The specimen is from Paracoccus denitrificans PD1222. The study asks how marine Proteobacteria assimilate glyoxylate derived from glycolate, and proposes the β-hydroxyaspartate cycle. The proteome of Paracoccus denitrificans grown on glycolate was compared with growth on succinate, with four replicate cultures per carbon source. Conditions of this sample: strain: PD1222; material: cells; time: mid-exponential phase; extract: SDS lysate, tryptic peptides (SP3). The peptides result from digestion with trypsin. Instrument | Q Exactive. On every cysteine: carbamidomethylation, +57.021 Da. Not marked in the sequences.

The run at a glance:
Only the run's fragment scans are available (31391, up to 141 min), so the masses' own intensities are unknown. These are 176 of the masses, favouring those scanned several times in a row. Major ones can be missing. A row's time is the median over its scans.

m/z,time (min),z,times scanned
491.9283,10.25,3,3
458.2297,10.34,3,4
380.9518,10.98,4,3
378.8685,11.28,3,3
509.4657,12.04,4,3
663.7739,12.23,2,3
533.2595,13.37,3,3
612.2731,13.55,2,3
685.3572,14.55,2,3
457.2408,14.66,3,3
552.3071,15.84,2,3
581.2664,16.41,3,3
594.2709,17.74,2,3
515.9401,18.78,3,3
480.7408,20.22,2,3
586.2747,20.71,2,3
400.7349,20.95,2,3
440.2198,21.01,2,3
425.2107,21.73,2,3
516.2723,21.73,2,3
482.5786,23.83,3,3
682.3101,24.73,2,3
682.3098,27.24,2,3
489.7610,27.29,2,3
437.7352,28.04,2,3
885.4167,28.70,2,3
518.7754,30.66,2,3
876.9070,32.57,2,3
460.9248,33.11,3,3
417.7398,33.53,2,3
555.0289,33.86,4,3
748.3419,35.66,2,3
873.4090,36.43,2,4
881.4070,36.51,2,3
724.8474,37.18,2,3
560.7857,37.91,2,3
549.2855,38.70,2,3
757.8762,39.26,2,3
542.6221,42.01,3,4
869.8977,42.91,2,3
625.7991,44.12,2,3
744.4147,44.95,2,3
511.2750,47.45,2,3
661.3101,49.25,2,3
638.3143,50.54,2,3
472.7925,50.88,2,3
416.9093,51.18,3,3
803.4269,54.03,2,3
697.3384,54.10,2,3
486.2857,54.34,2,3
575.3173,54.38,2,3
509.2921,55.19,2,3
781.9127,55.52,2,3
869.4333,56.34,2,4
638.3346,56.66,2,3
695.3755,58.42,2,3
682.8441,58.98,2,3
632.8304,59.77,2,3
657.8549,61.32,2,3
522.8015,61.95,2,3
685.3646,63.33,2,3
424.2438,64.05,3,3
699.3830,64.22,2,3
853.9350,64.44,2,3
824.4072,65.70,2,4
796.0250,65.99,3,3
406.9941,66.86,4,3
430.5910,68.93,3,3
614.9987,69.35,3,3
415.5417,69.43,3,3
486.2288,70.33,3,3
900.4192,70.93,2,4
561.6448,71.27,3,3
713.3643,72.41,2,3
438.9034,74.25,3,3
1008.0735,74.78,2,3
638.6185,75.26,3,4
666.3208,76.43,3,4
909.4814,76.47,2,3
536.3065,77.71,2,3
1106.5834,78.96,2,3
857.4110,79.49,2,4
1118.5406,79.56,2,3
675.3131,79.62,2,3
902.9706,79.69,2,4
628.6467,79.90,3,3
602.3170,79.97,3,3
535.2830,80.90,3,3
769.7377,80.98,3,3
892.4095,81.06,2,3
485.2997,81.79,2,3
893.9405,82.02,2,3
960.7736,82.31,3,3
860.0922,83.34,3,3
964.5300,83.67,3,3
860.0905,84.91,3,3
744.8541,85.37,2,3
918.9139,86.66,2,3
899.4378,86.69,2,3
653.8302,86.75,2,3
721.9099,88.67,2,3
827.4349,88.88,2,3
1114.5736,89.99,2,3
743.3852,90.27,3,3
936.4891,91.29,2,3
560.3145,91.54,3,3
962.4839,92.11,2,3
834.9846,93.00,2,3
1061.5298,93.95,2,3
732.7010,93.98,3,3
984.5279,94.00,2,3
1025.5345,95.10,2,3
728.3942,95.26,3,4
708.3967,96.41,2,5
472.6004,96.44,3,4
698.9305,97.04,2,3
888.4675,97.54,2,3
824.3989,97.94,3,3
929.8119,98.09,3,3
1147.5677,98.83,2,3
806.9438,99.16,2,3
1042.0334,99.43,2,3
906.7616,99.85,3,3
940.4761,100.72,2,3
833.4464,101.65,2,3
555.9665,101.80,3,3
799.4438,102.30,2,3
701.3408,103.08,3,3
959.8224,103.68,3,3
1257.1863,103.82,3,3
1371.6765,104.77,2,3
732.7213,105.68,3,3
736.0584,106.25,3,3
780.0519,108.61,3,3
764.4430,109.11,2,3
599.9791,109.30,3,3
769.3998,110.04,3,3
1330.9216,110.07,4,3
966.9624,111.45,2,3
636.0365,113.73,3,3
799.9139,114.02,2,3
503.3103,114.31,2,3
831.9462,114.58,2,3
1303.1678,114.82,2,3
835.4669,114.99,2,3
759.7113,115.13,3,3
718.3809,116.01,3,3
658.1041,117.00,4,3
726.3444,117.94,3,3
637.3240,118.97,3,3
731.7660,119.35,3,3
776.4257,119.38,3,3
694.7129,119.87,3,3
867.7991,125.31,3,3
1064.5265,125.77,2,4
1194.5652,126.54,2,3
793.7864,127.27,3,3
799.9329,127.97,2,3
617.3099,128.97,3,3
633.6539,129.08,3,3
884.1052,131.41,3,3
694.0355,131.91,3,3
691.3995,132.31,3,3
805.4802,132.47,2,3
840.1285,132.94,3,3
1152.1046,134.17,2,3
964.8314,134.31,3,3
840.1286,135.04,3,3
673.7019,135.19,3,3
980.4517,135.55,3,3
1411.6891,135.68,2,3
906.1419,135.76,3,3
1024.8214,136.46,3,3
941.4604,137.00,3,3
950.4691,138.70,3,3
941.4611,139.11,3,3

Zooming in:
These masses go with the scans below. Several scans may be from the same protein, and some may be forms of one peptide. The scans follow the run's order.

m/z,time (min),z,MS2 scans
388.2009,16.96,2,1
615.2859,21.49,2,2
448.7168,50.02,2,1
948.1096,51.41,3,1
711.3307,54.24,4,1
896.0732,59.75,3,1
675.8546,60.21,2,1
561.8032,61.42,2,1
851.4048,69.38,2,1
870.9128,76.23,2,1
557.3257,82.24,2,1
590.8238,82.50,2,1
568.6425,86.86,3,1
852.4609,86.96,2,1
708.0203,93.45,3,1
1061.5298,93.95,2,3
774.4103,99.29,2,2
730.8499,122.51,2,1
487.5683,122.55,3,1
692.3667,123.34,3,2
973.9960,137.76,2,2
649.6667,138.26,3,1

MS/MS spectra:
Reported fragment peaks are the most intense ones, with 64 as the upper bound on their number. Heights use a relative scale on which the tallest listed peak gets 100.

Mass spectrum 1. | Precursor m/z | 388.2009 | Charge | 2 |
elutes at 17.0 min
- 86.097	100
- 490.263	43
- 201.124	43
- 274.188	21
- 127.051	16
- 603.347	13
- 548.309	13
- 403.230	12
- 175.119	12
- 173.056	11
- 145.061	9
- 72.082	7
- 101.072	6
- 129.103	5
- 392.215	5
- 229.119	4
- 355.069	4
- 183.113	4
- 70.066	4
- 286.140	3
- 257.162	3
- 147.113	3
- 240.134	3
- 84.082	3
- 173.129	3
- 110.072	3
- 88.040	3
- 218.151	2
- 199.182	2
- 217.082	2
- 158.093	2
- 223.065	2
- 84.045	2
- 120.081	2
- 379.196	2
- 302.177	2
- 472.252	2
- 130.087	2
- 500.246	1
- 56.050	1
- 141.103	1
Peaks accounted for: {"175.119": "y1 +R", "274.188": "y2 +V", "403.230": "y3 +E", "490.263": "y4 +S", "603.347": "y5 +L", "302.177": "y5++", "173.056": "b2 +GD", "286.140": "b3 +L", "158.093": "y1-NH3", "257.162": "y2-NH3", "472.252": "y4-H2O", "145.061": "a2", "379.196": "parent-H2O++", "173.129": "internal-LS-CO", "183.113": "internal-LS-H2O", "201.124": "internal-LS", "217.082": "internal-SE", "229.119": "internal-DL", "72.082": "Imm-V", "84.045": "Imm-E-H2O", "86.097": "Imm-L/I", "88.040": "Imm-D"}
Assignment: GDLSEVR - probable, 90%; else GDISEVR - outside chance, 10%
I/L variants: identical fragment masses.
From: Import inner membrane translocase, subunit Tim44 (Pden_2786, A1B5S6)

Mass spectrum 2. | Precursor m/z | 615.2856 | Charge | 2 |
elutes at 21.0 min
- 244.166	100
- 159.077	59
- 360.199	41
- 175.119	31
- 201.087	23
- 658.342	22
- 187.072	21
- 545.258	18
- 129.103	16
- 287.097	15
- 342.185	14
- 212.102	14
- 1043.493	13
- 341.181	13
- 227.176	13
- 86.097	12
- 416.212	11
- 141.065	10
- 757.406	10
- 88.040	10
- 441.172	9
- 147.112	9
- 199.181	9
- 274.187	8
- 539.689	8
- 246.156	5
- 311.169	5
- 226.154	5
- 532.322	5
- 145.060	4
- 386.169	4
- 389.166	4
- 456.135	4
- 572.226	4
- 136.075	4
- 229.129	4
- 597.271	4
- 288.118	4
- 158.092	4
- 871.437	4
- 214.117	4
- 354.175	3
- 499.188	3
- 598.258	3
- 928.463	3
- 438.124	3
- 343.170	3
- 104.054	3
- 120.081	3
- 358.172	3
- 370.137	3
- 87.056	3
Peaks accounted for: {"147.112": "y1 +K", "244.166": "y2 +P", "416.212": "y4 +GD", "545.258": "y5 +E", "658.342": "y6 +I", "757.406": "y7 +V", "871.437": "y8 +N", "928.463": "y9 +G", "1043.493": "y10 +D", "187.072": "b2 +DA", "572.226": "b6", "129.103": "y1-H2O", "226.154": "y2-H2O", "341.181": "y3-H2O", "456.135": "b5-NH3", "88.040": "a1", "159.077": "a2", "214.117": "internal-NV", "287.097": "internal-DGN", "86.097": "Imm-L/I", "87.056": "Imm-N"}
Assignment: DADGNVIEGDPK - secure, 99%
From: Import inner membrane translocase, subunit Tim44 (Pden_2786, A1B5S6)

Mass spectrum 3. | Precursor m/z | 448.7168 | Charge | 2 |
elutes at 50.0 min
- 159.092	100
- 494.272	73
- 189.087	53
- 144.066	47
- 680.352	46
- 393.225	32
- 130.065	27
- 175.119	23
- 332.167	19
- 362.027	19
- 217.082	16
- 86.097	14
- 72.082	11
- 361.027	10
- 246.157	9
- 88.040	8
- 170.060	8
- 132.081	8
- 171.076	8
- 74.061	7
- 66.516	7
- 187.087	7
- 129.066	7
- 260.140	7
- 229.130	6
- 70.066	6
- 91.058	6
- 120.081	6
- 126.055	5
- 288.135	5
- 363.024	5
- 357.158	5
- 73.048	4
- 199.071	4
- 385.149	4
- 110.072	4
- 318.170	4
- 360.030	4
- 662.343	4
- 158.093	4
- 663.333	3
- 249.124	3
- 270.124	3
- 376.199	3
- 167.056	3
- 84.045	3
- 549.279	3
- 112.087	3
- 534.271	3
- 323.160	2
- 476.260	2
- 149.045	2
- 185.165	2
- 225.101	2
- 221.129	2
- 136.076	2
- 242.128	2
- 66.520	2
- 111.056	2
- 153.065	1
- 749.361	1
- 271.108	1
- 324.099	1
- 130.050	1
Peaks accounted for: {"175.119": "y1 +R", "246.157": "y2 +A", "393.225": "y3 +F", "494.272": "y4 +T", "680.352": "y5 +W", "217.082": "b2 +DT", "158.093": "y1-NH3", "229.130": "y2-NH3", "376.199": "y3-NH3", "476.260": "y4-H2O", "662.343": "y5-H2O", "332.167": "y5-NH3++", "199.071": "b2-H2O", "385.149": "b3-H2O", "88.040": "a1", "189.087": "a2", "221.129": "internal-TF-CO", "249.124": "internal-TF", "260.140": "internal-TW-CO", "270.124": "internal-TW-H2O", "288.135": "internal-TW", "74.061": "Imm-T", "112.087": "Imm-R-NH3", "120.081": "Imm-F", "159.092": "Imm-W"}
Assignment: DTWTFAR - secure, 99%
From: Import inner membrane translocase, subunit Tim44 (Pden_2786, A1B5S6)

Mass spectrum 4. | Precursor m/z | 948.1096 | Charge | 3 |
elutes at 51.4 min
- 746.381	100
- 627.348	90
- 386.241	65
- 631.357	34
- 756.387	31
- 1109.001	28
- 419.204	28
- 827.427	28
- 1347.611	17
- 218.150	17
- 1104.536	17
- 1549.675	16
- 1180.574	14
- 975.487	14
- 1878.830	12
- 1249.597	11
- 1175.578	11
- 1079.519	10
Peaks accounted for: {"218.150": "y2 +AK", "386.241": "y4 +PA", "627.348": "y7 +PGS", "756.387": "y8 +E", "827.427": "y9 +A", "1079.519": "y11 +DH", "1180.574": "y12 +T", "419.204": "b3 +RFD", "631.357": "b5 +VI", "746.381": "b6 +D", "975.487": "b9 +GTA", "1104.536": "b10 +E", "1175.578": "b11 +A", "1347.611": "b13 +GD", "1549.675": "b15 +SD", "1878.830": "b18 +ITD"}
Assignment: RFDVIDGTAEAGDSDITDHAEPGSPAAK - secure, 99%
From: Import inner membrane translocase, subunit Tim44 (Pden_2786, A1B5S6)

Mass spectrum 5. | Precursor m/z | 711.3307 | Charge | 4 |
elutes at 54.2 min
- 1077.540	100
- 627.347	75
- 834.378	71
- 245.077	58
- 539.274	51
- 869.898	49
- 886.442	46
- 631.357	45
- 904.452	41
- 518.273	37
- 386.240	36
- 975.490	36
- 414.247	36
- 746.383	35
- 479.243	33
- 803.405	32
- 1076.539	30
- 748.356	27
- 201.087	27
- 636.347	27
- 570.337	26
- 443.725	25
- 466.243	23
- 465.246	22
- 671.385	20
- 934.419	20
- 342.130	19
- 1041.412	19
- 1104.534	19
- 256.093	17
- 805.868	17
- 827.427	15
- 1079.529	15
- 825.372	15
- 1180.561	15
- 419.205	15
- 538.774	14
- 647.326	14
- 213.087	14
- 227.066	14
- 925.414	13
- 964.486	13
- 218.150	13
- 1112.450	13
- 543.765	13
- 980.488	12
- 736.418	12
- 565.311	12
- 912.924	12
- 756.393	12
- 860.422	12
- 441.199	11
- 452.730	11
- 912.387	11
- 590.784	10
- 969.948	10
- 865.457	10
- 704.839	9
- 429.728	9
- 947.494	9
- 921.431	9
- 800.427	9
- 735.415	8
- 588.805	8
Same neutral mass as scan 4, in a different charge state, but 3 min later. The peaks in common include that scan's b9, b10, y2, y4, y7, y8, y9 and y12.
Peaks accounted for: {"218.150": "y2 +AK", "386.240": "y4 +PA", "627.347": "y7 +PGS", "756.393": "y8 +E", "827.427": "y9 +A", "964.486": "y10 +H", "1180.561": "y12 +TD", "590.784": "y12++", "647.326": "y13++ +I", "704.839": "y14++ +D", "748.356": "y15++ +S", "805.868": "y16++ +D", "834.378": "y17++ +G", "869.898": "y18++ +A", "934.419": "y19++ +E", "419.205": "b3 +RFD", "518.273": "b4 +V", "631.357": "b5 +I", "746.383": "b6 +D", "803.405": "b7 +G", "904.452": "b8 +T", "452.730": "b8++", "975.490": "b9 +A", "1104.534": "b10 +E", "825.372": "y17-H2O++", "925.414": "y19-H2O++", "886.442": "b8-H2O", "443.725": "b8-H2O++", "479.243": "b9-H2O++", "543.765": "b10-H2O++", "947.494": "a9", "201.087": "internal-AE"}
Assignment: RFDVIDGTAEAGDSDITDHAEPGSPAAK - secure, 99%
From: Import inner membrane translocase, subunit Tim44 (Pden_2786, A1B5S6)
Apparently also in the isolation window: EDVPDEVAVAYGR/2 at m/z 710.34, with b2 245.077, b4 441.199, y4 466.243, y5 565.311, y6 636.347, y7 735.415, y10 1076.539

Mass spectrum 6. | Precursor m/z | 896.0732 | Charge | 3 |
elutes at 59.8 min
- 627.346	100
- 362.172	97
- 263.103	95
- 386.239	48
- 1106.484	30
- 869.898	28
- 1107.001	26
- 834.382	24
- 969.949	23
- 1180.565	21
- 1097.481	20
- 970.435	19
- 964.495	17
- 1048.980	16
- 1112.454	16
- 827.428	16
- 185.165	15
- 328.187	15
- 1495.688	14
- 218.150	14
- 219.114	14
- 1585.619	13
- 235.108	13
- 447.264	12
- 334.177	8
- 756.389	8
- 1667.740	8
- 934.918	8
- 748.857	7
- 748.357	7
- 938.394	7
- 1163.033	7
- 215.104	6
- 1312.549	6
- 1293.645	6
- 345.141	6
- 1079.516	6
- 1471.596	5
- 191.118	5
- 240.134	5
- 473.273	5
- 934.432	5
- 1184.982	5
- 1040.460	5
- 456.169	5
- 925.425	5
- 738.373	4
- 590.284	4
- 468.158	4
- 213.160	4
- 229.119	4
Relative to scan 5, this peptide measures about 156.10 Da lighter. The peaks in common include that scan's y7, y8, y9, y10, y12, y17++, y18++ and y19++. Shifted by that mass: scan 5's b3 to 263.103 (b2 here), b4 to 362.172 (b3 here), b6 to 590.284 (b5 here), b8 to 748.357 (b7 here).
Peaks accounted for: {"218.150": "y2 +AK", "386.239": "y4 +PA", "473.273": "y5 +S", "627.346": "y7 +PG", "756.389": "y8 +E", "827.428": "y9 +A", "964.495": "y10 +H", "1079.516": "y11 +D", "1180.565": "y12 +T", "1293.645": "y13 +I", "1495.688": "y15 +SD", "1667.740": "y17 +GD", "834.382": "y17++", "869.898": "y18++ +A", "934.432": "y19++ +E", "969.949": "y20++ +A", "1048.980": "y22++ +GT", "1106.484": "y23++ +D", "1163.033": "y24++ +I", "263.103": "b2 +FD", "362.172": "b3 +V", "590.284": "b5 +ID", "748.357": "b7 +GT", "738.373": "y8-H2O", "925.425": "y19-H2O++", "1040.460": "y22-NH3++", "1097.481": "y23-H2O++", "235.108": "a2", "334.177": "a3", "185.165": "internal-VI-CO", "213.160": "internal-VI", "215.104": "internal-DV", "229.119": "internal-ID", "240.134": "internal-PAA", "328.187": "internal-DVI", "345.141": "internal-DGTA"}
Assignment: FDVIDGTAEAGDSDITDHAEPGSPAAK - secure, 99%
From: Import inner membrane translocase, subunit Tim44 (Pden_2786, A1B5S6)

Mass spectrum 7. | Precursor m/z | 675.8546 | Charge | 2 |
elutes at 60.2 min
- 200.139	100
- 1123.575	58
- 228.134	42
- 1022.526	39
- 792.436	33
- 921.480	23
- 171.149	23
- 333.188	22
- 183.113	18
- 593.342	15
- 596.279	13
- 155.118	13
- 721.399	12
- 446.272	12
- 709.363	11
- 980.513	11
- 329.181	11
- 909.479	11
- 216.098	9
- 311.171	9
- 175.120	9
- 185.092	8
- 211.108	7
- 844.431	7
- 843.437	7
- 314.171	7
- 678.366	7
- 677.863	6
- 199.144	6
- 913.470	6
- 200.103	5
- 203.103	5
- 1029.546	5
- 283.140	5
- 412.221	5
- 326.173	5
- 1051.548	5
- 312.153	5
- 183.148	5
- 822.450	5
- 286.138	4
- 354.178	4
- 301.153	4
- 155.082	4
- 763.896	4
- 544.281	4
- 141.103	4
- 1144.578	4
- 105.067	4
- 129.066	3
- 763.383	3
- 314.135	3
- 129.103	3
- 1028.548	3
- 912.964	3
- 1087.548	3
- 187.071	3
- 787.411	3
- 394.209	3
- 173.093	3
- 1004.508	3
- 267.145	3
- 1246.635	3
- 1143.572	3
Peaks accounted for: {"175.120": "y1 +R", "333.188": "y3 +GT", "446.272": "y4 +L", "593.342": "y5 +F", "721.399": "y6 +Q", "792.436": "y7 +A", "921.480": "y8 +E", "1022.526": "y9 +T", "1123.575": "y10 +T", "228.134": "b2 +NL", "329.181": "b3 +T", "1004.508": "y9-H2O", "211.108": "b2-NH3", "311.171": "b3-H2O", "312.153": "b3-NH3", "412.221": "b4-H2O", "200.139": "a2", "185.092": "internal-TT-H2O", "200.103": "internal-AQ", "203.103": "internal-TT"}
Assignment: NLTTEAQFLGTR - secure, 99%
From: Import inner membrane translocase, subunit Tim44 (Pden_2786, A1B5S6)
Apparently also in the isolation window: VVDALGNPIDGKGPLNASER/3 at m/z 674.69, with b2 199.144, b3 314.171, y8 843.437, y10 1028.548, b11 1051.548, y11 1143.572

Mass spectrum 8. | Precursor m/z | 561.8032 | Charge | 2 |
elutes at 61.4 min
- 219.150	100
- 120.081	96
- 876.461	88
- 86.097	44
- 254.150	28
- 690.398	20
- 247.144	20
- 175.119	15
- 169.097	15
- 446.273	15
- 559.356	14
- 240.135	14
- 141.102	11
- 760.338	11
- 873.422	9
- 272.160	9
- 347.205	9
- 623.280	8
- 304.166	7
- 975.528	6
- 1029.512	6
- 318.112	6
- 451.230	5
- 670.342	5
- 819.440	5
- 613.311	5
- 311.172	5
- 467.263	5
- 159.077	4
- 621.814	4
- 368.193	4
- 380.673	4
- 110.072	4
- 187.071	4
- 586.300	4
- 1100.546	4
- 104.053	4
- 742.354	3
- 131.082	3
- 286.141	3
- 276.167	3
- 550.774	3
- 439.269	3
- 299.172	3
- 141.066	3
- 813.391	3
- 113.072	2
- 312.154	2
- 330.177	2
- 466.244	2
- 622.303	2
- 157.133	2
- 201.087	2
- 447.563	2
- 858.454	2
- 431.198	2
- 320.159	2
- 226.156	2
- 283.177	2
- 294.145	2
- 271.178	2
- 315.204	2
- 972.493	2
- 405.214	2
Peaks accounted for: {"175.119": "y1 +R", "276.167": "y2 +T", "347.205": "y3 +A", "446.273": "y4 +V", "559.356": "y5 +I", "690.398": "y6 +M", "819.440": "y7 +E", "876.461": "y8 +G", "975.528": "y9 +V", "247.144": "b2 +FV", "304.166": "b3 +G", "330.177": "y3-NH3", "271.178": "y5-H2O++", "858.454": "y8-H2O", "219.150": "a2", "187.071": "internal-GE", "286.141": "internal-VGE", "318.112": "internal-GEM", "431.198": "internal-GEMI", "86.097": "Imm-L/I", "104.053": "Imm-M", "120.081": "Imm-F"}
Assignment: FVGEMIVATR - secure, 99%
From: Import inner membrane translocase, subunit Tim44 (Pden_2786, A1B5S6)
Apparently also in the isolation window: GTLAPAAAGVIHGDFER/3 at m/z 561.29, with b2 159.077, b3 272.160, y3 451.230, y5 623.280, y6 760.338, y7 873.422, y8 972.493, y9 1029.512, y10 1100.546

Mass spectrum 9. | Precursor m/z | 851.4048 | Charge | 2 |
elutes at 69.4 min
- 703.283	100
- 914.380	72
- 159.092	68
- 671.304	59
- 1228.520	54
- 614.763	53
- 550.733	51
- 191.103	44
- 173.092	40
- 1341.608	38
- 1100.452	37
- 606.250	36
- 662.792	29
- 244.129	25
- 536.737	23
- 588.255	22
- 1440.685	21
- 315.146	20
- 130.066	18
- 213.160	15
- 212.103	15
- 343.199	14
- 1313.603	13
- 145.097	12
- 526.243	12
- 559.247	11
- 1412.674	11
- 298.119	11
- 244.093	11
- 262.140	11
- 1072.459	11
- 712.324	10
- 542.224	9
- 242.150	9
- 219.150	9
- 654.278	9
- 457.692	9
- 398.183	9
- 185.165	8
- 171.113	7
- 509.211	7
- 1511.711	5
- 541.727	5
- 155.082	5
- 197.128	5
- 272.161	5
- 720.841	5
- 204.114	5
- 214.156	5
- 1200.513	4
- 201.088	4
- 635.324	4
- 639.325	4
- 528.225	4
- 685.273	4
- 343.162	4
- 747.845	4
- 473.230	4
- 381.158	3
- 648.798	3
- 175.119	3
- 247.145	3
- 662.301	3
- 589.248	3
Peaks accounted for: {"191.103": "y2 +TA", "262.140": "y3 +A", "473.230": "b4", "588.255": "b5 +D", "703.283": "b6 +D", "914.380": "b8 +PN", "457.692": "b8++", "1100.452": "b9 +W", "550.733": "b9++", "1228.520": "b10 +Q", "614.763": "b10++", "1341.608": "b11 +L", "671.304": "b11++", "720.841": "b12++ +V", "1511.711": "b13 +A", "173.092": "y2-H2O", "244.129": "y3-H2O", "343.199": "y4-H2O", "685.273": "b6-H2O", "541.727": "b9-H2O++", "542.224": "b9-NH3++", "606.250": "b10-NH3++", "662.301": "b11-H2O++", "662.792": "b11-NH3++", "712.324": "b12-NH3++", "747.845": "b13-NH3++", "1072.459": "a9", "1313.603": "a11", "171.113": "internal-VA", "185.165": "internal-LV-CO", "212.103": "internal-PN", "213.160": "internal-LV", "214.156": "internal-QL-CO", "242.150": "internal-QL", "244.093": "internal-QD", "272.161": "internal-VAT", "315.146": "internal-WQ", "398.183": "internal-PNW", "526.243": "internal-PNWQ", "639.325": "internal-PNWQL", "159.092": "Imm-W"}
Assignment: RMGQDDPNWQLVATA - secure, 99%
From: Import inner membrane translocase, subunit Tim44 (Pden_2786, A1B5S6)

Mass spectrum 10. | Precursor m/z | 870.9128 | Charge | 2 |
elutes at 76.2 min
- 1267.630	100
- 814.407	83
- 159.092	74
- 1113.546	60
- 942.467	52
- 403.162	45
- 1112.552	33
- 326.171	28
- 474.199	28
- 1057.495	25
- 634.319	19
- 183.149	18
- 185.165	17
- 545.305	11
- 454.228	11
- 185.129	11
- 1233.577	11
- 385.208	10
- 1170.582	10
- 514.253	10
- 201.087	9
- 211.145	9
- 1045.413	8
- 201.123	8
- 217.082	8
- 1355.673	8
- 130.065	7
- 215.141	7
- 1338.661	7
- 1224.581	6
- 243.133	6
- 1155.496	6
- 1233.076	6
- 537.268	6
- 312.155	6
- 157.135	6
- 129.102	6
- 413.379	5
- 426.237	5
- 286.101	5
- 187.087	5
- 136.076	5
Peaks accounted for: {"545.305": "y5", "814.407": "y8 +PGD", "942.467": "y10 +GA", "1057.495": "y11 +D", "1170.582": "y12 +L", "1267.630": "y13 +P", "634.319": "y13++", "1338.661": "y14 +A", "217.082": "b2 +TD", "403.162": "b3 +W", "474.199": "b4 +A", "183.149": "internal-PL-CO", "211.145": "internal-PL", "215.141": "internal-EL-CO", "243.133": "internal-EL", "326.171": "internal-PLD", "454.228": "internal-PLDGA", "159.092": "Imm-W"}
Assignment: TDWAPLDGAPGDELGAR - secure, 99%
From: Choline/carnitine/betaine transporter (Pden_3038, A1B6H7)

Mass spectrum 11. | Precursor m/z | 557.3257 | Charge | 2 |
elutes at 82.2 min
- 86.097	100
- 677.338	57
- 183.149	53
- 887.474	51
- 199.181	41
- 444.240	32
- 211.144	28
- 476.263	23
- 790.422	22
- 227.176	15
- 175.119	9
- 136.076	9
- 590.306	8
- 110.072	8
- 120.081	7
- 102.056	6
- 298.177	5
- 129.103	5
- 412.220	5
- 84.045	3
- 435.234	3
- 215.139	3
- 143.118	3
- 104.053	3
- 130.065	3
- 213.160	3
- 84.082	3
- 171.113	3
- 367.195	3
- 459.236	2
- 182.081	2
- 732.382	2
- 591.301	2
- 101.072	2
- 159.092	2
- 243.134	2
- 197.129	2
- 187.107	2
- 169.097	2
Peaks accounted for: {"175.119": "y1 +R", "476.263": "y4 +PFG", "590.306": "y5 +N", "677.338": "y6 +S", "790.422": "y7 +L", "887.474": "y8 +P", "444.240": "y8++", "227.176": "b2 +IL", "459.236": "y4-NH3", "435.234": "y8-H2O++", "199.181": "a2", "183.149": "internal-LP-CO", "211.144": "internal-LP", "298.177": "internal-PLS", "412.220": "internal-PLSN", "86.097": "Imm-L/I", "120.081": "Imm-F"}
Assignment: ILPLSNPFGR - favoured, 65%; else IIPLSNPFGR - outside chance, 30%
I/L variants: identical fragment masses.
From: Choline/carnitine/betaine transporter (Pden_3038, A1B6H7)

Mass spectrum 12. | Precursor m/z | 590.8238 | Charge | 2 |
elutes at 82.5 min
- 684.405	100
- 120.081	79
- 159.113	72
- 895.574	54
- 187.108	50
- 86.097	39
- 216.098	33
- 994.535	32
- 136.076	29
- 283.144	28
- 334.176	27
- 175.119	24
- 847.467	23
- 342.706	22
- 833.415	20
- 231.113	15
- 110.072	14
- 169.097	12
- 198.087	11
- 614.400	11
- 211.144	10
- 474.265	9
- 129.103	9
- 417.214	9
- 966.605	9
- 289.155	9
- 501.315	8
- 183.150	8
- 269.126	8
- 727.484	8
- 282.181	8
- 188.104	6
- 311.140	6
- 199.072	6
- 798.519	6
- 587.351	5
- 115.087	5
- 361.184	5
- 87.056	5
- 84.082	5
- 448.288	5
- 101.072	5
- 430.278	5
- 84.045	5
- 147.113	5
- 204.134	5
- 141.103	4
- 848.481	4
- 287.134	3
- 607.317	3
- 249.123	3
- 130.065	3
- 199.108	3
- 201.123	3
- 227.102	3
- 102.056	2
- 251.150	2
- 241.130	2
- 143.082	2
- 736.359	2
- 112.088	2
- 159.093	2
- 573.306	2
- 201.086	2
Peaks accounted for: {"175.119": "y1 +R", "361.184": "y3 +GE", "474.265": "y4 +L", "587.351": "y5 +I", "684.405": "y6 +P", "342.706": "y6++", "847.467": "y7 +Y", "994.535": "y8 +F", "187.108": "b2 +SV", "334.176": "b3 +F", "287.134": "y2-NH3", "169.097": "b2-H2O", "159.113": "a2", "183.150": "internal-PI-CO", "211.144": "internal-PI", "283.144": "internal-FY-CO", "311.140": "internal-FY", "84.045": "Imm-E-H2O", "86.097": "Imm-L/I", "102.056": "Imm-E", "112.088": "Imm-R-NH3", "120.081": "Imm-F", "136.076": "Imm-Y"}
Assignment: SVFYPILGER - secure, 99%
From: Choline/carnitine/betaine transporter (Pden_3038, A1B6H7)
Apparently also in the isolation window: NTAPAILAAALR/2 at m/z 591.35, with b2 216.098, y4 430.278, y5 501.315, y6 614.400, y7 727.484, y8 798.519, y9 895.574, y10 966.605

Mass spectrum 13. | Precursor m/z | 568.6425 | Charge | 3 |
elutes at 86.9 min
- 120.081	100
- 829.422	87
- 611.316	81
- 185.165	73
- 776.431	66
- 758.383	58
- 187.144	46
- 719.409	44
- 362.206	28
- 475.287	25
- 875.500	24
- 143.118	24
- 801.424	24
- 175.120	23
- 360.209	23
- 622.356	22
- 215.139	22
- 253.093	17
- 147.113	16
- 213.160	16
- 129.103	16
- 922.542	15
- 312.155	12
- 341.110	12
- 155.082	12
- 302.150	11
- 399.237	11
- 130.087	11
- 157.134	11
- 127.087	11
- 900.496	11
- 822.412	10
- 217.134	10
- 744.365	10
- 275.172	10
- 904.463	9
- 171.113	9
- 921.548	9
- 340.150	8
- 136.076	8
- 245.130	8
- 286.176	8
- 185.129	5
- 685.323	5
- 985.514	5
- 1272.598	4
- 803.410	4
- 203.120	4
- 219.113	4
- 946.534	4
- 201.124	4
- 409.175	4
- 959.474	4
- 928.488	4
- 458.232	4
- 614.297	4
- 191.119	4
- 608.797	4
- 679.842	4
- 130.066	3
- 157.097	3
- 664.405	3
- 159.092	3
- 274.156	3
Peaks accounted for: {"147.113": "y1 +K", "275.172": "y3 +GA", "362.206": "y4 +S", "475.287": "y5 +L", "622.356": "y6 +F", "719.409": "y7 +P", "360.209": "y7++", "776.431": "y8 +G", "875.500": "y9 +V", "946.534": "y10 +A", "399.237": "b3 +RIE", "611.316": "b5 +PD", "758.383": "b6 +F", "829.422": "b7 +A", "928.488": "b8 +V", "985.514": "b9 +G", "129.103": "y1-H2O", "130.087": "y1-NH3", "201.124": "y2-NH3", "127.087": "b2-NH3++", "191.119": "b3-H2O++", "801.424": "a7", "900.496": "a8", "143.118": "internal-AV-CO", "155.082": "internal-GP", "157.097": "internal-VG", "171.113": "internal-AV", "217.134": "internal-PF-CO", "219.113": "internal-FA", "245.130": "internal-PF", "302.150": "internal-GPF", "120.081": "Imm-F"}
Assignment: RIEPDFAVGPFLSGAK - secure, 99%
From: Import inner membrane translocase, subunit Tim44 (Pden_2786, A1B5S6)

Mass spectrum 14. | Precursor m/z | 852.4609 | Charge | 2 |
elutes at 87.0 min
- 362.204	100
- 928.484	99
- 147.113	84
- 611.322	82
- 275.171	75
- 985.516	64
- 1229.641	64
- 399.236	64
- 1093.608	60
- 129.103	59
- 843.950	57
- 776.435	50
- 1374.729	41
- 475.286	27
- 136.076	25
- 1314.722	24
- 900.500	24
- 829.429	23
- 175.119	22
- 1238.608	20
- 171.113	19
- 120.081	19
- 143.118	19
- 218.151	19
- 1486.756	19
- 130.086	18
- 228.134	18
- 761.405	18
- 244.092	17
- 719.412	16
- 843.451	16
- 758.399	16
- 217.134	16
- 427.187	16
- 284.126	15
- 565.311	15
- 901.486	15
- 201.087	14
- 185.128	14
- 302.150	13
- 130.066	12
Same neutral mass as scan 13, in a different charge state and at about the same time. Shared peaks include that scan's b8, b9, y1, y3, y4, y5, y7 and y8.
Peaks accounted for: {"147.113": "y1 +K", "218.151": "y2 +A", "275.171": "y3 +G", "362.204": "y4 +S", "475.286": "y5 +L", "719.412": "y7 +PF", "776.435": "y8 +G", "1093.608": "y11 +FAV", "399.236": "b3 +RIE", "611.322": "b5 +PD", "829.429": "b7 +FA", "928.484": "b8 +V", "985.516": "b9 +G", "1229.641": "b11 +PF", "1486.756": "b14 +LSG", "129.103": "y1-H2O", "130.086": "y1-NH3", "900.500": "a8", "843.451": "parent-H2O++", "843.950": "parent-NH3++", "143.118": "internal-AV-CO", "171.113": "internal-AV", "228.134": "internal-AVG", "302.150": "internal-GPF", "120.081": "Imm-F"}
Assignment: RIEPDFAVGPFLSGAK - secure, 99%
From: Import inner membrane translocase, subunit Tim44 (Pden_2786, A1B5S6)

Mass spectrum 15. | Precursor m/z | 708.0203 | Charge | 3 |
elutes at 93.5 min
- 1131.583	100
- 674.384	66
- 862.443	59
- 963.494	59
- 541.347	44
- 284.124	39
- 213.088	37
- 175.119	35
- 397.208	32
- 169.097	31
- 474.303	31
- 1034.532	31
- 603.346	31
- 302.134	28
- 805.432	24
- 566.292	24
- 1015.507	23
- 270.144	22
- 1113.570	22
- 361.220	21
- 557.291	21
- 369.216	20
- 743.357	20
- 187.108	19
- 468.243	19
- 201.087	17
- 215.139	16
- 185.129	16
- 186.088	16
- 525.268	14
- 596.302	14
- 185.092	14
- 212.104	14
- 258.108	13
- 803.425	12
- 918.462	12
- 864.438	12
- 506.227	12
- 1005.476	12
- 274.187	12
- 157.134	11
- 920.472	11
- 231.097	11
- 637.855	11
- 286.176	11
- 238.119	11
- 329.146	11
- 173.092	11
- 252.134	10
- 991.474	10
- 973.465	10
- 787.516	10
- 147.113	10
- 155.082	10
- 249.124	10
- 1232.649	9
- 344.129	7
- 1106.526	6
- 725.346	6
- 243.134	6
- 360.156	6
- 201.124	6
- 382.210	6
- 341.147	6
Peaks accounted for: {"175.119": "y1 +R", "274.187": "y2 +V", "361.220": "y3 +S", "474.303": "y4 +L", "603.346": "y5 +E", "674.384": "y6 +A", "805.432": "y7 +M", "862.443": "y8 +G", "963.494": "y9 +T", "1034.532": "y10 +A", "1131.583": "y11 +P", "566.292": "y11++", "231.097": "b2 +ET", "302.134": "b3 +A", "743.357": "b8", "991.474": "b10 +FT", "1113.570": "y11-H2O", "557.291": "y11-H2O++", "213.088": "b2-H2O", "284.124": "b3-H2O", "397.208": "b4-H2O", "468.243": "b5-H2O", "525.268": "b6-H2O", "596.302": "b7-H2O", "725.346": "b8-H2O", "973.465": "b10-H2O", "155.082": "internal-TA-H2O", "157.134": "internal-AL-CO", "169.097": "internal-PA", "173.092": "internal-TA", "185.129": "internal-AL", "187.108": "internal-SV", "201.087": "internal-AE", "201.124": "internal-LS", "215.139": "internal-EL-CO", "243.134": "internal-EL", "249.124": "internal-FT", "252.134": "internal-TPA-H2O", "258.108": "internal-GAE", "270.144": "internal-TPA", "286.176": "internal-TAL", "329.146": "internal-AGAE"}
Assignment: ETALAGAEFTPATGMAELSVR - secure, 99%
From: Import inner membrane translocase, subunit Tim44 (Pden_2786, A1B5S6)

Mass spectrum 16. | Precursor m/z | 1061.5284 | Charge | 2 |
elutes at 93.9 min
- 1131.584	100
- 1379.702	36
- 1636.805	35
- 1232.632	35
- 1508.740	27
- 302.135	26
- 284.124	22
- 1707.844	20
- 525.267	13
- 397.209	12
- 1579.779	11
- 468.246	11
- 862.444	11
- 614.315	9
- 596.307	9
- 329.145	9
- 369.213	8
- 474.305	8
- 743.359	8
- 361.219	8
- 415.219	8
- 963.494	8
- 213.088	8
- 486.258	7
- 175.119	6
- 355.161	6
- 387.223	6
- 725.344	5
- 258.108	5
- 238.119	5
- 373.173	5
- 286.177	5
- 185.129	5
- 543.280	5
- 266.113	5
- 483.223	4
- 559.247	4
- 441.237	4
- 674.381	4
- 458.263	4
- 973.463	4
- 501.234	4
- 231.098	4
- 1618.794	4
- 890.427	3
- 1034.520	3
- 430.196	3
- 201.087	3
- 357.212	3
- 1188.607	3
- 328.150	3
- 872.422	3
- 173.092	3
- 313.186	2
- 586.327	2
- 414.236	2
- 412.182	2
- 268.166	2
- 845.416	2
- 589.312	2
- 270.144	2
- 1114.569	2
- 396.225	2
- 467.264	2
The same neutral mass as scan 15, in a different charge state and at about the same time. The peaks in common include scan 15's b8, y1, y3, y4, y6, y8, y9 and y11.
Peaks accounted for: {"175.119": "y1 +R", "361.219": "y3 +SV", "474.305": "y4 +L", "674.381": "y6 +AE", "862.444": "y8 +GM", "963.494": "y9 +T", "1131.584": "y11 +PA", "1232.632": "y12 +T", "1379.702": "y13 +F", "1508.740": "y14 +E", "1579.779": "y15 +A", "1636.805": "y16 +G", "1707.844": "y17 +A", "231.098": "b2 +ET", "302.135": "b3 +A", "415.219": "b4 +L", "486.258": "b5 +A", "543.280": "b6 +G", "614.315": "b7 +A", "743.359": "b8 +E", "890.427": "b9 +F", "586.327": "y5-NH3", "845.416": "y8-NH3", "1618.794": "y16-H2O", "213.088": "b2-H2O", "284.124": "b3-H2O", "397.209": "b4-H2O", "468.246": "b5-H2O", "525.267": "b6-H2O", "596.307": "b7-H2O", "725.344": "b8-H2O", "872.422": "b9-H2O", "973.463": "b10-H2O", "387.223": "a4", "458.263": "a5", "173.092": "internal-TA", "185.129": "internal-AL", "201.087": "internal-AE", "258.108": "internal-GAE", "268.166": "internal-TAL-H2O", "270.144": "internal-TPA", "286.177": "internal-TAL", "313.186": "internal-ALAG", "329.145": "internal-AGAE", "357.212": "internal-TALA"}
Assignment: ETALAGAEFTPATGMAELSVR - secure, 99%
From: Import inner membrane translocase, subunit Tim44 (Pden_2786, A1B5S6)

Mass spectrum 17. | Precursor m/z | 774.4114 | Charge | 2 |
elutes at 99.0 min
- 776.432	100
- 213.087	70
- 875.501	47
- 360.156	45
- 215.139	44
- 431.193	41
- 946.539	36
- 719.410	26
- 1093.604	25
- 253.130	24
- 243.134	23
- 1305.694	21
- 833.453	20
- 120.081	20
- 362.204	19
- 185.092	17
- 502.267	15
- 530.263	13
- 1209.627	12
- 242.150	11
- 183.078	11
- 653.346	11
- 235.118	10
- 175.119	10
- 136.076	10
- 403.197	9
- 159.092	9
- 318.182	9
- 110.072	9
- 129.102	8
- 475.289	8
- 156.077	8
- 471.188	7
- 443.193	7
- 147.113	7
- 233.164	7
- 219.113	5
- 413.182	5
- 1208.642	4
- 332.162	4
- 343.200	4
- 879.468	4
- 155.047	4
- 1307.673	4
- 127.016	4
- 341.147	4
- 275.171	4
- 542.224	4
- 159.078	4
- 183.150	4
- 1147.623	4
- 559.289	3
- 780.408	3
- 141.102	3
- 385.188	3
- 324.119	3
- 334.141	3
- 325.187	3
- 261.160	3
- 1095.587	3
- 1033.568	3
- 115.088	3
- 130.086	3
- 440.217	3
Relative to scan 13, this peptide measures about 156.10 Da lighter. Recurring here: scan 13's y1, y3, y4, y5, y7, y8, y9 and y10. Moved by the same mass: that scan's b3 to 243.134 (b2 here).
Peaks accounted for: {"147.113": "y1 +K", "275.171": "y3 +GA", "362.204": "y4 +S", "475.289": "y5 +L", "719.410": "y7 +PF", "776.432": "y8 +G", "875.501": "y9 +V", "946.539": "y10 +A", "1093.604": "y11 +F", "1208.642": "y12 +D", "1305.694": "y13 +P", "653.346": "y13++", "243.134": "b2 +IE", "129.102": "y1-H2O", "130.086": "y1-NH3", "215.139": "a2", "185.092": "internal-PD-CO", "213.087": "internal-PD", "219.113": "internal-FA", "233.164": "internal-FL-CO", "261.160": "internal-FL", "318.182": "internal-FAV", "325.187": "internal-AVGP", "334.141": "internal-DFA", "360.156": "internal-PDF", "431.193": "internal-PDFA", "502.267": "internal-PFLSG", "530.263": "internal-PDFAV", "120.081": "Imm-F"}
Assignment: IEPDFAVGPFLSGAK - secure, 99%
From: Import inner membrane translocase, subunit Tim44 (Pden_2786, A1B5S6)

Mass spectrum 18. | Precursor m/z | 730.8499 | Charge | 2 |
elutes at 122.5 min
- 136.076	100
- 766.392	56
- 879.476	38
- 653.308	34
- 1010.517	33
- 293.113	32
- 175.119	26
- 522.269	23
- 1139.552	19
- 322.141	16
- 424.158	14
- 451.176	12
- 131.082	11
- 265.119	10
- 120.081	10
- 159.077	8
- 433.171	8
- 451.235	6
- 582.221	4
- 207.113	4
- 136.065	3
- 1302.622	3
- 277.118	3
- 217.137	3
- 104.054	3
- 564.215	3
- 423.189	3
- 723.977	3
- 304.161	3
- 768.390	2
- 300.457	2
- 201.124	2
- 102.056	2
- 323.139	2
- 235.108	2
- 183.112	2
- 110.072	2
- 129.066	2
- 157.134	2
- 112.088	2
Peaks accounted for: {"175.119": "y1 +R", "304.161": "y2 +E", "451.235": "y3 +F", "522.269": "y4 +A", "653.308": "y5 +M", "766.392": "y6 +L", "879.476": "y7 +I", "1010.517": "y8 +M", "1139.552": "y9 +E", "1302.622": "y10 +Y", "159.077": "b2 +SA", "322.141": "b3 +Y", "451.176": "b4 +E", "582.221": "b5 +M", "433.171": "b4-H2O", "564.215": "b5-H2O", "131.082": "a2", "423.189": "a4", "207.113": "internal-AY-CO", "235.108": "internal-AY", "265.119": "internal-YE-CO", "277.118": "internal-FE", "293.113": "internal-YE", "102.056": "Imm-E", "104.054": "Imm-M", "112.088": "Imm-R-NH3", "120.081": "Imm-F", "136.076": "Imm-Y"}
Assignment: SAYEMILMAFER - secure, 99%
From: Import inner membrane translocase, subunit Tim44 (Pden_2786, A1B5S6)

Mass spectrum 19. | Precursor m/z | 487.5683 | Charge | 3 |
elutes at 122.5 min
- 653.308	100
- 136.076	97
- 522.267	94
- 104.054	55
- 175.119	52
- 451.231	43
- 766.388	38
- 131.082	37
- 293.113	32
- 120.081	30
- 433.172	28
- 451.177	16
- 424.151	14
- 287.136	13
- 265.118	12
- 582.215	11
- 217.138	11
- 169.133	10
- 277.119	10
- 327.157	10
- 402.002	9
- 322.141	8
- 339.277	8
Same neutral mass as scan 18, in a different charge state and at about the same time. The peaks in common include that scan's b3, b4, b5, y1, y3, y4, y5 and y6.
Peaks accounted for: {"175.119": "y1 +R", "451.231": "y3 +FE", "522.267": "y4 +A", "653.308": "y5 +M", "327.157": "y5++", "766.388": "y6 +L", "322.141": "b3 +SAY", "451.177": "b4 +E", "582.215": "b5 +M", "287.136": "y2-NH3", "433.172": "b4-H2O", "131.082": "a2", "265.118": "internal-YE-CO", "277.119": "internal-FE", "293.113": "internal-YE", "424.151": "internal-YEM", "104.054": "Imm-M", "120.081": "Imm-F", "136.076": "Imm-Y"}
Assignment: SAYEMILMAFER - secure, 99%
From: Import inner membrane translocase, subunit Tim44 (Pden_2786, A1B5S6)

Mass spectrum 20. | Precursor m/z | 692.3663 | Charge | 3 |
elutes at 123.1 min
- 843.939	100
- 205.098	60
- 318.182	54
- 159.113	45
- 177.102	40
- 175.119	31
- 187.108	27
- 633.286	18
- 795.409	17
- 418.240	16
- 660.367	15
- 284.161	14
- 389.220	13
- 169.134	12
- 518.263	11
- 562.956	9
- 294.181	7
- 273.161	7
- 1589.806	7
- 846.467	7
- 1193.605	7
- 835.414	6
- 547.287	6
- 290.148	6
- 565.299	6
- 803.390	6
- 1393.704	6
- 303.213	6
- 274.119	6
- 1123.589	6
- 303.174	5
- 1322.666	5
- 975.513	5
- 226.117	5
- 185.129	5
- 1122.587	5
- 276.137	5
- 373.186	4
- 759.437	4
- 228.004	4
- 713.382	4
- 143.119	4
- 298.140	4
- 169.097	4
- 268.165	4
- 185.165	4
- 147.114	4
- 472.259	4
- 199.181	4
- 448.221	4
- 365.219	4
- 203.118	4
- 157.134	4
Peaks accounted for: {"147.114": "y1 +K", "303.213": "y2 +R", "418.240": "y3 +D", "547.287": "y4 +E", "660.367": "y5 +I", "759.437": "y6 +V", "846.467": "y7 +S", "975.513": "y8 +E", "1122.587": "y9 +F", "1193.605": "y10 +A", "1322.666": "y11 +E", "1393.704": "y12 +A", "1589.806": "y14 +PV", "795.409": "y14++", "843.939": "y15++ +P", "205.098": "b2 +GF", "318.182": "b3 +L", "389.220": "b4 +A", "835.414": "y15-NH3++", "177.102": "a2", "157.134": "internal-LA-CO", "159.113": "internal-SV-CO", "169.097": "internal-AP", "185.129": "internal-LA", "187.108": "internal-SV", "268.165": "internal-PVA", "294.181": "internal-PPV", "365.219": "internal-APPV", "565.299": "internal-PPVAEA", "1123.589": "y9 M+1"}
Assignment: GFLAPPVAEAFESVIEDRK - secure, 99%
From: Import inner membrane translocase, subunit Tim44 (Pden_2786, A1B5S6)

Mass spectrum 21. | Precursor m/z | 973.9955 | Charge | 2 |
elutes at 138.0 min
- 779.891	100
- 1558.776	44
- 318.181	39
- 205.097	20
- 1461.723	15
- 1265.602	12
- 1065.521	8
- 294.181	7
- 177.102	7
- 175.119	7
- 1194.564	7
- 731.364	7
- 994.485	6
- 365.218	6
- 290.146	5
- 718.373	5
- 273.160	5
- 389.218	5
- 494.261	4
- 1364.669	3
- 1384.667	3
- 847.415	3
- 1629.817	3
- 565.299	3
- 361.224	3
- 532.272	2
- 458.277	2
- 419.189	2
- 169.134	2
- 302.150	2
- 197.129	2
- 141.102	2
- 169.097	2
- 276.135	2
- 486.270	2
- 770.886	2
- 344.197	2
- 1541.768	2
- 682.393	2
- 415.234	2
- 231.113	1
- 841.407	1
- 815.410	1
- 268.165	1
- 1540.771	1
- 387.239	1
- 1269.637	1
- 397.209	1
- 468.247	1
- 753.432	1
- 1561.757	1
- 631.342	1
Relative to scan 20, the neutral mass is about 128.10 Da lighter. Shared peaks include scan 20's b2, b3 and b4. Shifted by that mass: that scan's y3 to 290.146 (y2 here), y4 to 419.189 (y3 here), y5 to 532.272 (y4 here), y6 to 631.342 (y5 here), y7 to 718.373 (y6 here).
Peaks accounted for: {"175.119": "y1 +R", "290.146": "y2 +D", "419.189": "y3 +E", "532.272": "y4 +I", "631.342": "y5 +V", "718.373": "y6 +S", "847.415": "y7 +E", "994.485": "y8 +F", "1065.521": "y9 +A", "1194.564": "y10 +E", "1265.602": "y11 +A", "1364.669": "y12 +V", "1461.723": "y13 +P", "731.364": "y13++", "1558.776": "y14 +P", "779.891": "y14++", "1629.817": "y15 +A", "815.410": "y15++", "205.097": "b2 +GF", "318.181": "b3 +L", "389.218": "b4 +A", "486.270": "b5 +P", "682.393": "b7 +PV", "753.432": "b8 +A", "1540.771": "y14-H2O", "770.886": "y14-H2O++", "177.102": "a2", "361.224": "a4", "458.277": "a5", "141.102": "internal-AP-CO", "169.097": "internal-AP", "169.134": "internal-PV-CO", "197.129": "internal-PV", "268.165": "internal-PVA", "294.181": "internal-PPV", "365.218": "internal-APPV", "397.209": "internal-PVAE", "468.247": "internal-PVAEA", "494.261": "internal-PPVAE", "565.299": "internal-PPVAEA", "1541.768": "y14-H2O M+1"}
Assignment: GFLAPPVAEAFESVIEDR - secure, 99%
From: Import inner membrane translocase, subunit Tim44 (Pden_2786, A1B5S6)

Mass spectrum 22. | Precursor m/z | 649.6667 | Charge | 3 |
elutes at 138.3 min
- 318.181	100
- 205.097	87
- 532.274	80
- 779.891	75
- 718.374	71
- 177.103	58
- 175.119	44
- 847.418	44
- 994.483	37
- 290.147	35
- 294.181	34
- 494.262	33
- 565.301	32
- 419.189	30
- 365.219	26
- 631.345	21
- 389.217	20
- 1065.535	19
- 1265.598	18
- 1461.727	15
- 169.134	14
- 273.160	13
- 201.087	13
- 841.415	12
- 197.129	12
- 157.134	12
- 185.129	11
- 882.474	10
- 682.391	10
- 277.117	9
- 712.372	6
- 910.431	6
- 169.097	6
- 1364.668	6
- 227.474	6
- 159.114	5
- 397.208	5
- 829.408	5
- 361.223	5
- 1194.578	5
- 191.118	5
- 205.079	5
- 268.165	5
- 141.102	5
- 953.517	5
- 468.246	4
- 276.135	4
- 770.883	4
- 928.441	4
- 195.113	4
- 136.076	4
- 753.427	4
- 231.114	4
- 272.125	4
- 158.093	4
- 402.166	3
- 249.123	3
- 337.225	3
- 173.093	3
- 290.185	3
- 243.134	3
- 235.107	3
The same neutral mass as scan 21, in a different charge state and at about the same time. Recurring here: scan 21's y7, y8, y9, y10, y11, y12, y13 and y14++.
Peaks accounted for: {"175.119": "y1 +R", "290.147": "y2 +D", "419.189": "y3 +E", "532.274": "y4 +I", "631.345": "y5 +V", "718.374": "y6 +S", "847.418": "y7 +E", "994.483": "y8 +F", "1065.535": "y9 +A", "1194.578": "y10 +E", "1265.598": "y11 +A", "1364.668": "y12 +V", "1461.727": "y13 +P", "779.891": "y14++ +P", "205.097": "b2 +GF", "318.181": "b3 +L", "389.217": "b4 +A", "682.391": "b7 +PPV", "753.427": "b8 +A", "882.474": "b9 +E", "953.517": "b10 +A", "158.093": "y1-NH3", "402.166": "y3-NH3", "829.408": "y7-H2O", "770.883": "y14-H2O++", "177.103": "a2", "290.185": "a3", "361.223": "a4", "141.102": "internal-AP-CO", "157.134": "internal-LA-CO", "169.097": "internal-AP", "169.134": "internal-PV-CO", "173.093": "internal-AE-CO", "185.129": "internal-LA", "195.113": "internal-PP", "197.129": "internal-PV", "201.087": "internal-AE", "243.134": "internal-IE", "249.123": "internal-FE-CO", "268.165": "internal-PVA", "272.125": "internal-AEA", "277.117": "internal-FE", "294.181": "internal-PPV", "365.219": "internal-APPV", "397.208": "internal-PVAE", "468.246": "internal-PVAEA", "494.262": "internal-PPVAE", "565.301": "internal-PPVAEA"}
Assignment: GFLAPPVAEAFESVIEDR - secure, 99%
From: Import inner membrane translocase, subunit Tim44 (Pden_2786, A1B5S6)

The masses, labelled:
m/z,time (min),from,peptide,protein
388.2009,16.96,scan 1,GDLSEVR,"Import inner membrane translocase, subunit Tim44 (A1B5S6)"
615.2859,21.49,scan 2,DADGNVIEGDPK,"Import inner membrane translocase, subunit Tim44 (A1B5S6)"
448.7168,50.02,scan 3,DTWTFAR,"Import inner membrane translocase, subunit Tim44 (A1B5S6)"
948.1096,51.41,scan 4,RFDVIDGTAEAGDSDITDHAEPGSPAAK,"Import inner membrane translocase, subunit Tim44 (A1B5S6)"
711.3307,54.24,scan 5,RFDVIDGTAEAGDSDITDHAEPGSPAAK,"Import inner membrane translocase, subunit Tim44 (A1B5S6)"
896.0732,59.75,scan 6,FDVIDGTAEAGDSDITDHAEPGSPAAK,"Import inner membrane translocase, subunit Tim44 (A1B5S6)"
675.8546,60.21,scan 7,NLTTEAQFLGTR,"Import inner membrane translocase, subunit Tim44 (A1B5S6)"
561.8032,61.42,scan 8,FVGEMIVATR,"Import inner membrane translocase, subunit Tim44 (A1B5S6)"
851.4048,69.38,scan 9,RMGQDDPNWQLVATA,"Import inner membrane translocase, subunit Tim44 (A1B5S6)"
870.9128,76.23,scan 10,TDWAPLDGAPGDELGAR,Choline/carnitine/betaine transporter (A1B6H7)
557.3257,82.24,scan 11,ILPLSNPFGR (I or L uncertain),Choline/carnitine/betaine transporter (A1B6H7)
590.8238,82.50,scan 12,SVFYPILGER,Choline/carnitine/betaine transporter (A1B6H7)
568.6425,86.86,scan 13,RIEPDFAVGPFLSGAK,"Import inner membrane translocase, subunit Tim44 (A1B5S6)"
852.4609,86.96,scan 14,RIEPDFAVGPFLSGAK,"Import inner membrane translocase, subunit Tim44 (A1B5S6)"
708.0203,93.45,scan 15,ETALAGAEFTPATGMAELSVR,"Import inner membrane translocase, subunit Tim44 (A1B5S6)"
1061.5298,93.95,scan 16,ETALAGAEFTPATGMAELSVR,"Import inner membrane translocase, subunit Tim44 (A1B5S6)"
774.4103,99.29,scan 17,IEPDFAVGPFLSGAK,"Import inner membrane translocase, subunit Tim44 (A1B5S6)"
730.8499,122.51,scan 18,SAYEMILMAFER,"Import inner membrane translocase, subunit Tim44 (A1B5S6)"
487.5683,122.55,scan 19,SAYEMILMAFER,"Import inner membrane translocase, subunit Tim44 (A1B5S6)"
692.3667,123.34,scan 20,GFLAPPVAEAFESVIEDRK,"Import inner membrane translocase, subunit Tim44 (A1B5S6)"
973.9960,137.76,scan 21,GFLAPPVAEAFESVIEDR,"Import inner membrane translocase, subunit Tim44 (A1B5S6)"
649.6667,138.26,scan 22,GFLAPPVAEAFESVIEDR,"Import inner membrane translocase, subunit Tim44 (A1B5S6)"

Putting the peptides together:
- Scans 1, 2, 3, 4, 5, 6, 7, 8, 9, 13, 14, 15, 16, 17, 18, 19, 20, 21 and 22: 14 peptides of Import inner membrane translocase, subunit Tim44 (Pden_2786, A1B5S6). These scans cover residues 46-73, 80-133, 136-190 and 197-218 of its 218 residues.
- Scans 10, 11 and 12: 3 peptides of Choline/carnitine/betaine transporter (Pden_3038, A1B6H7). These scans cover residues 173-189, 230-239 and 353-362 of its 554 residues.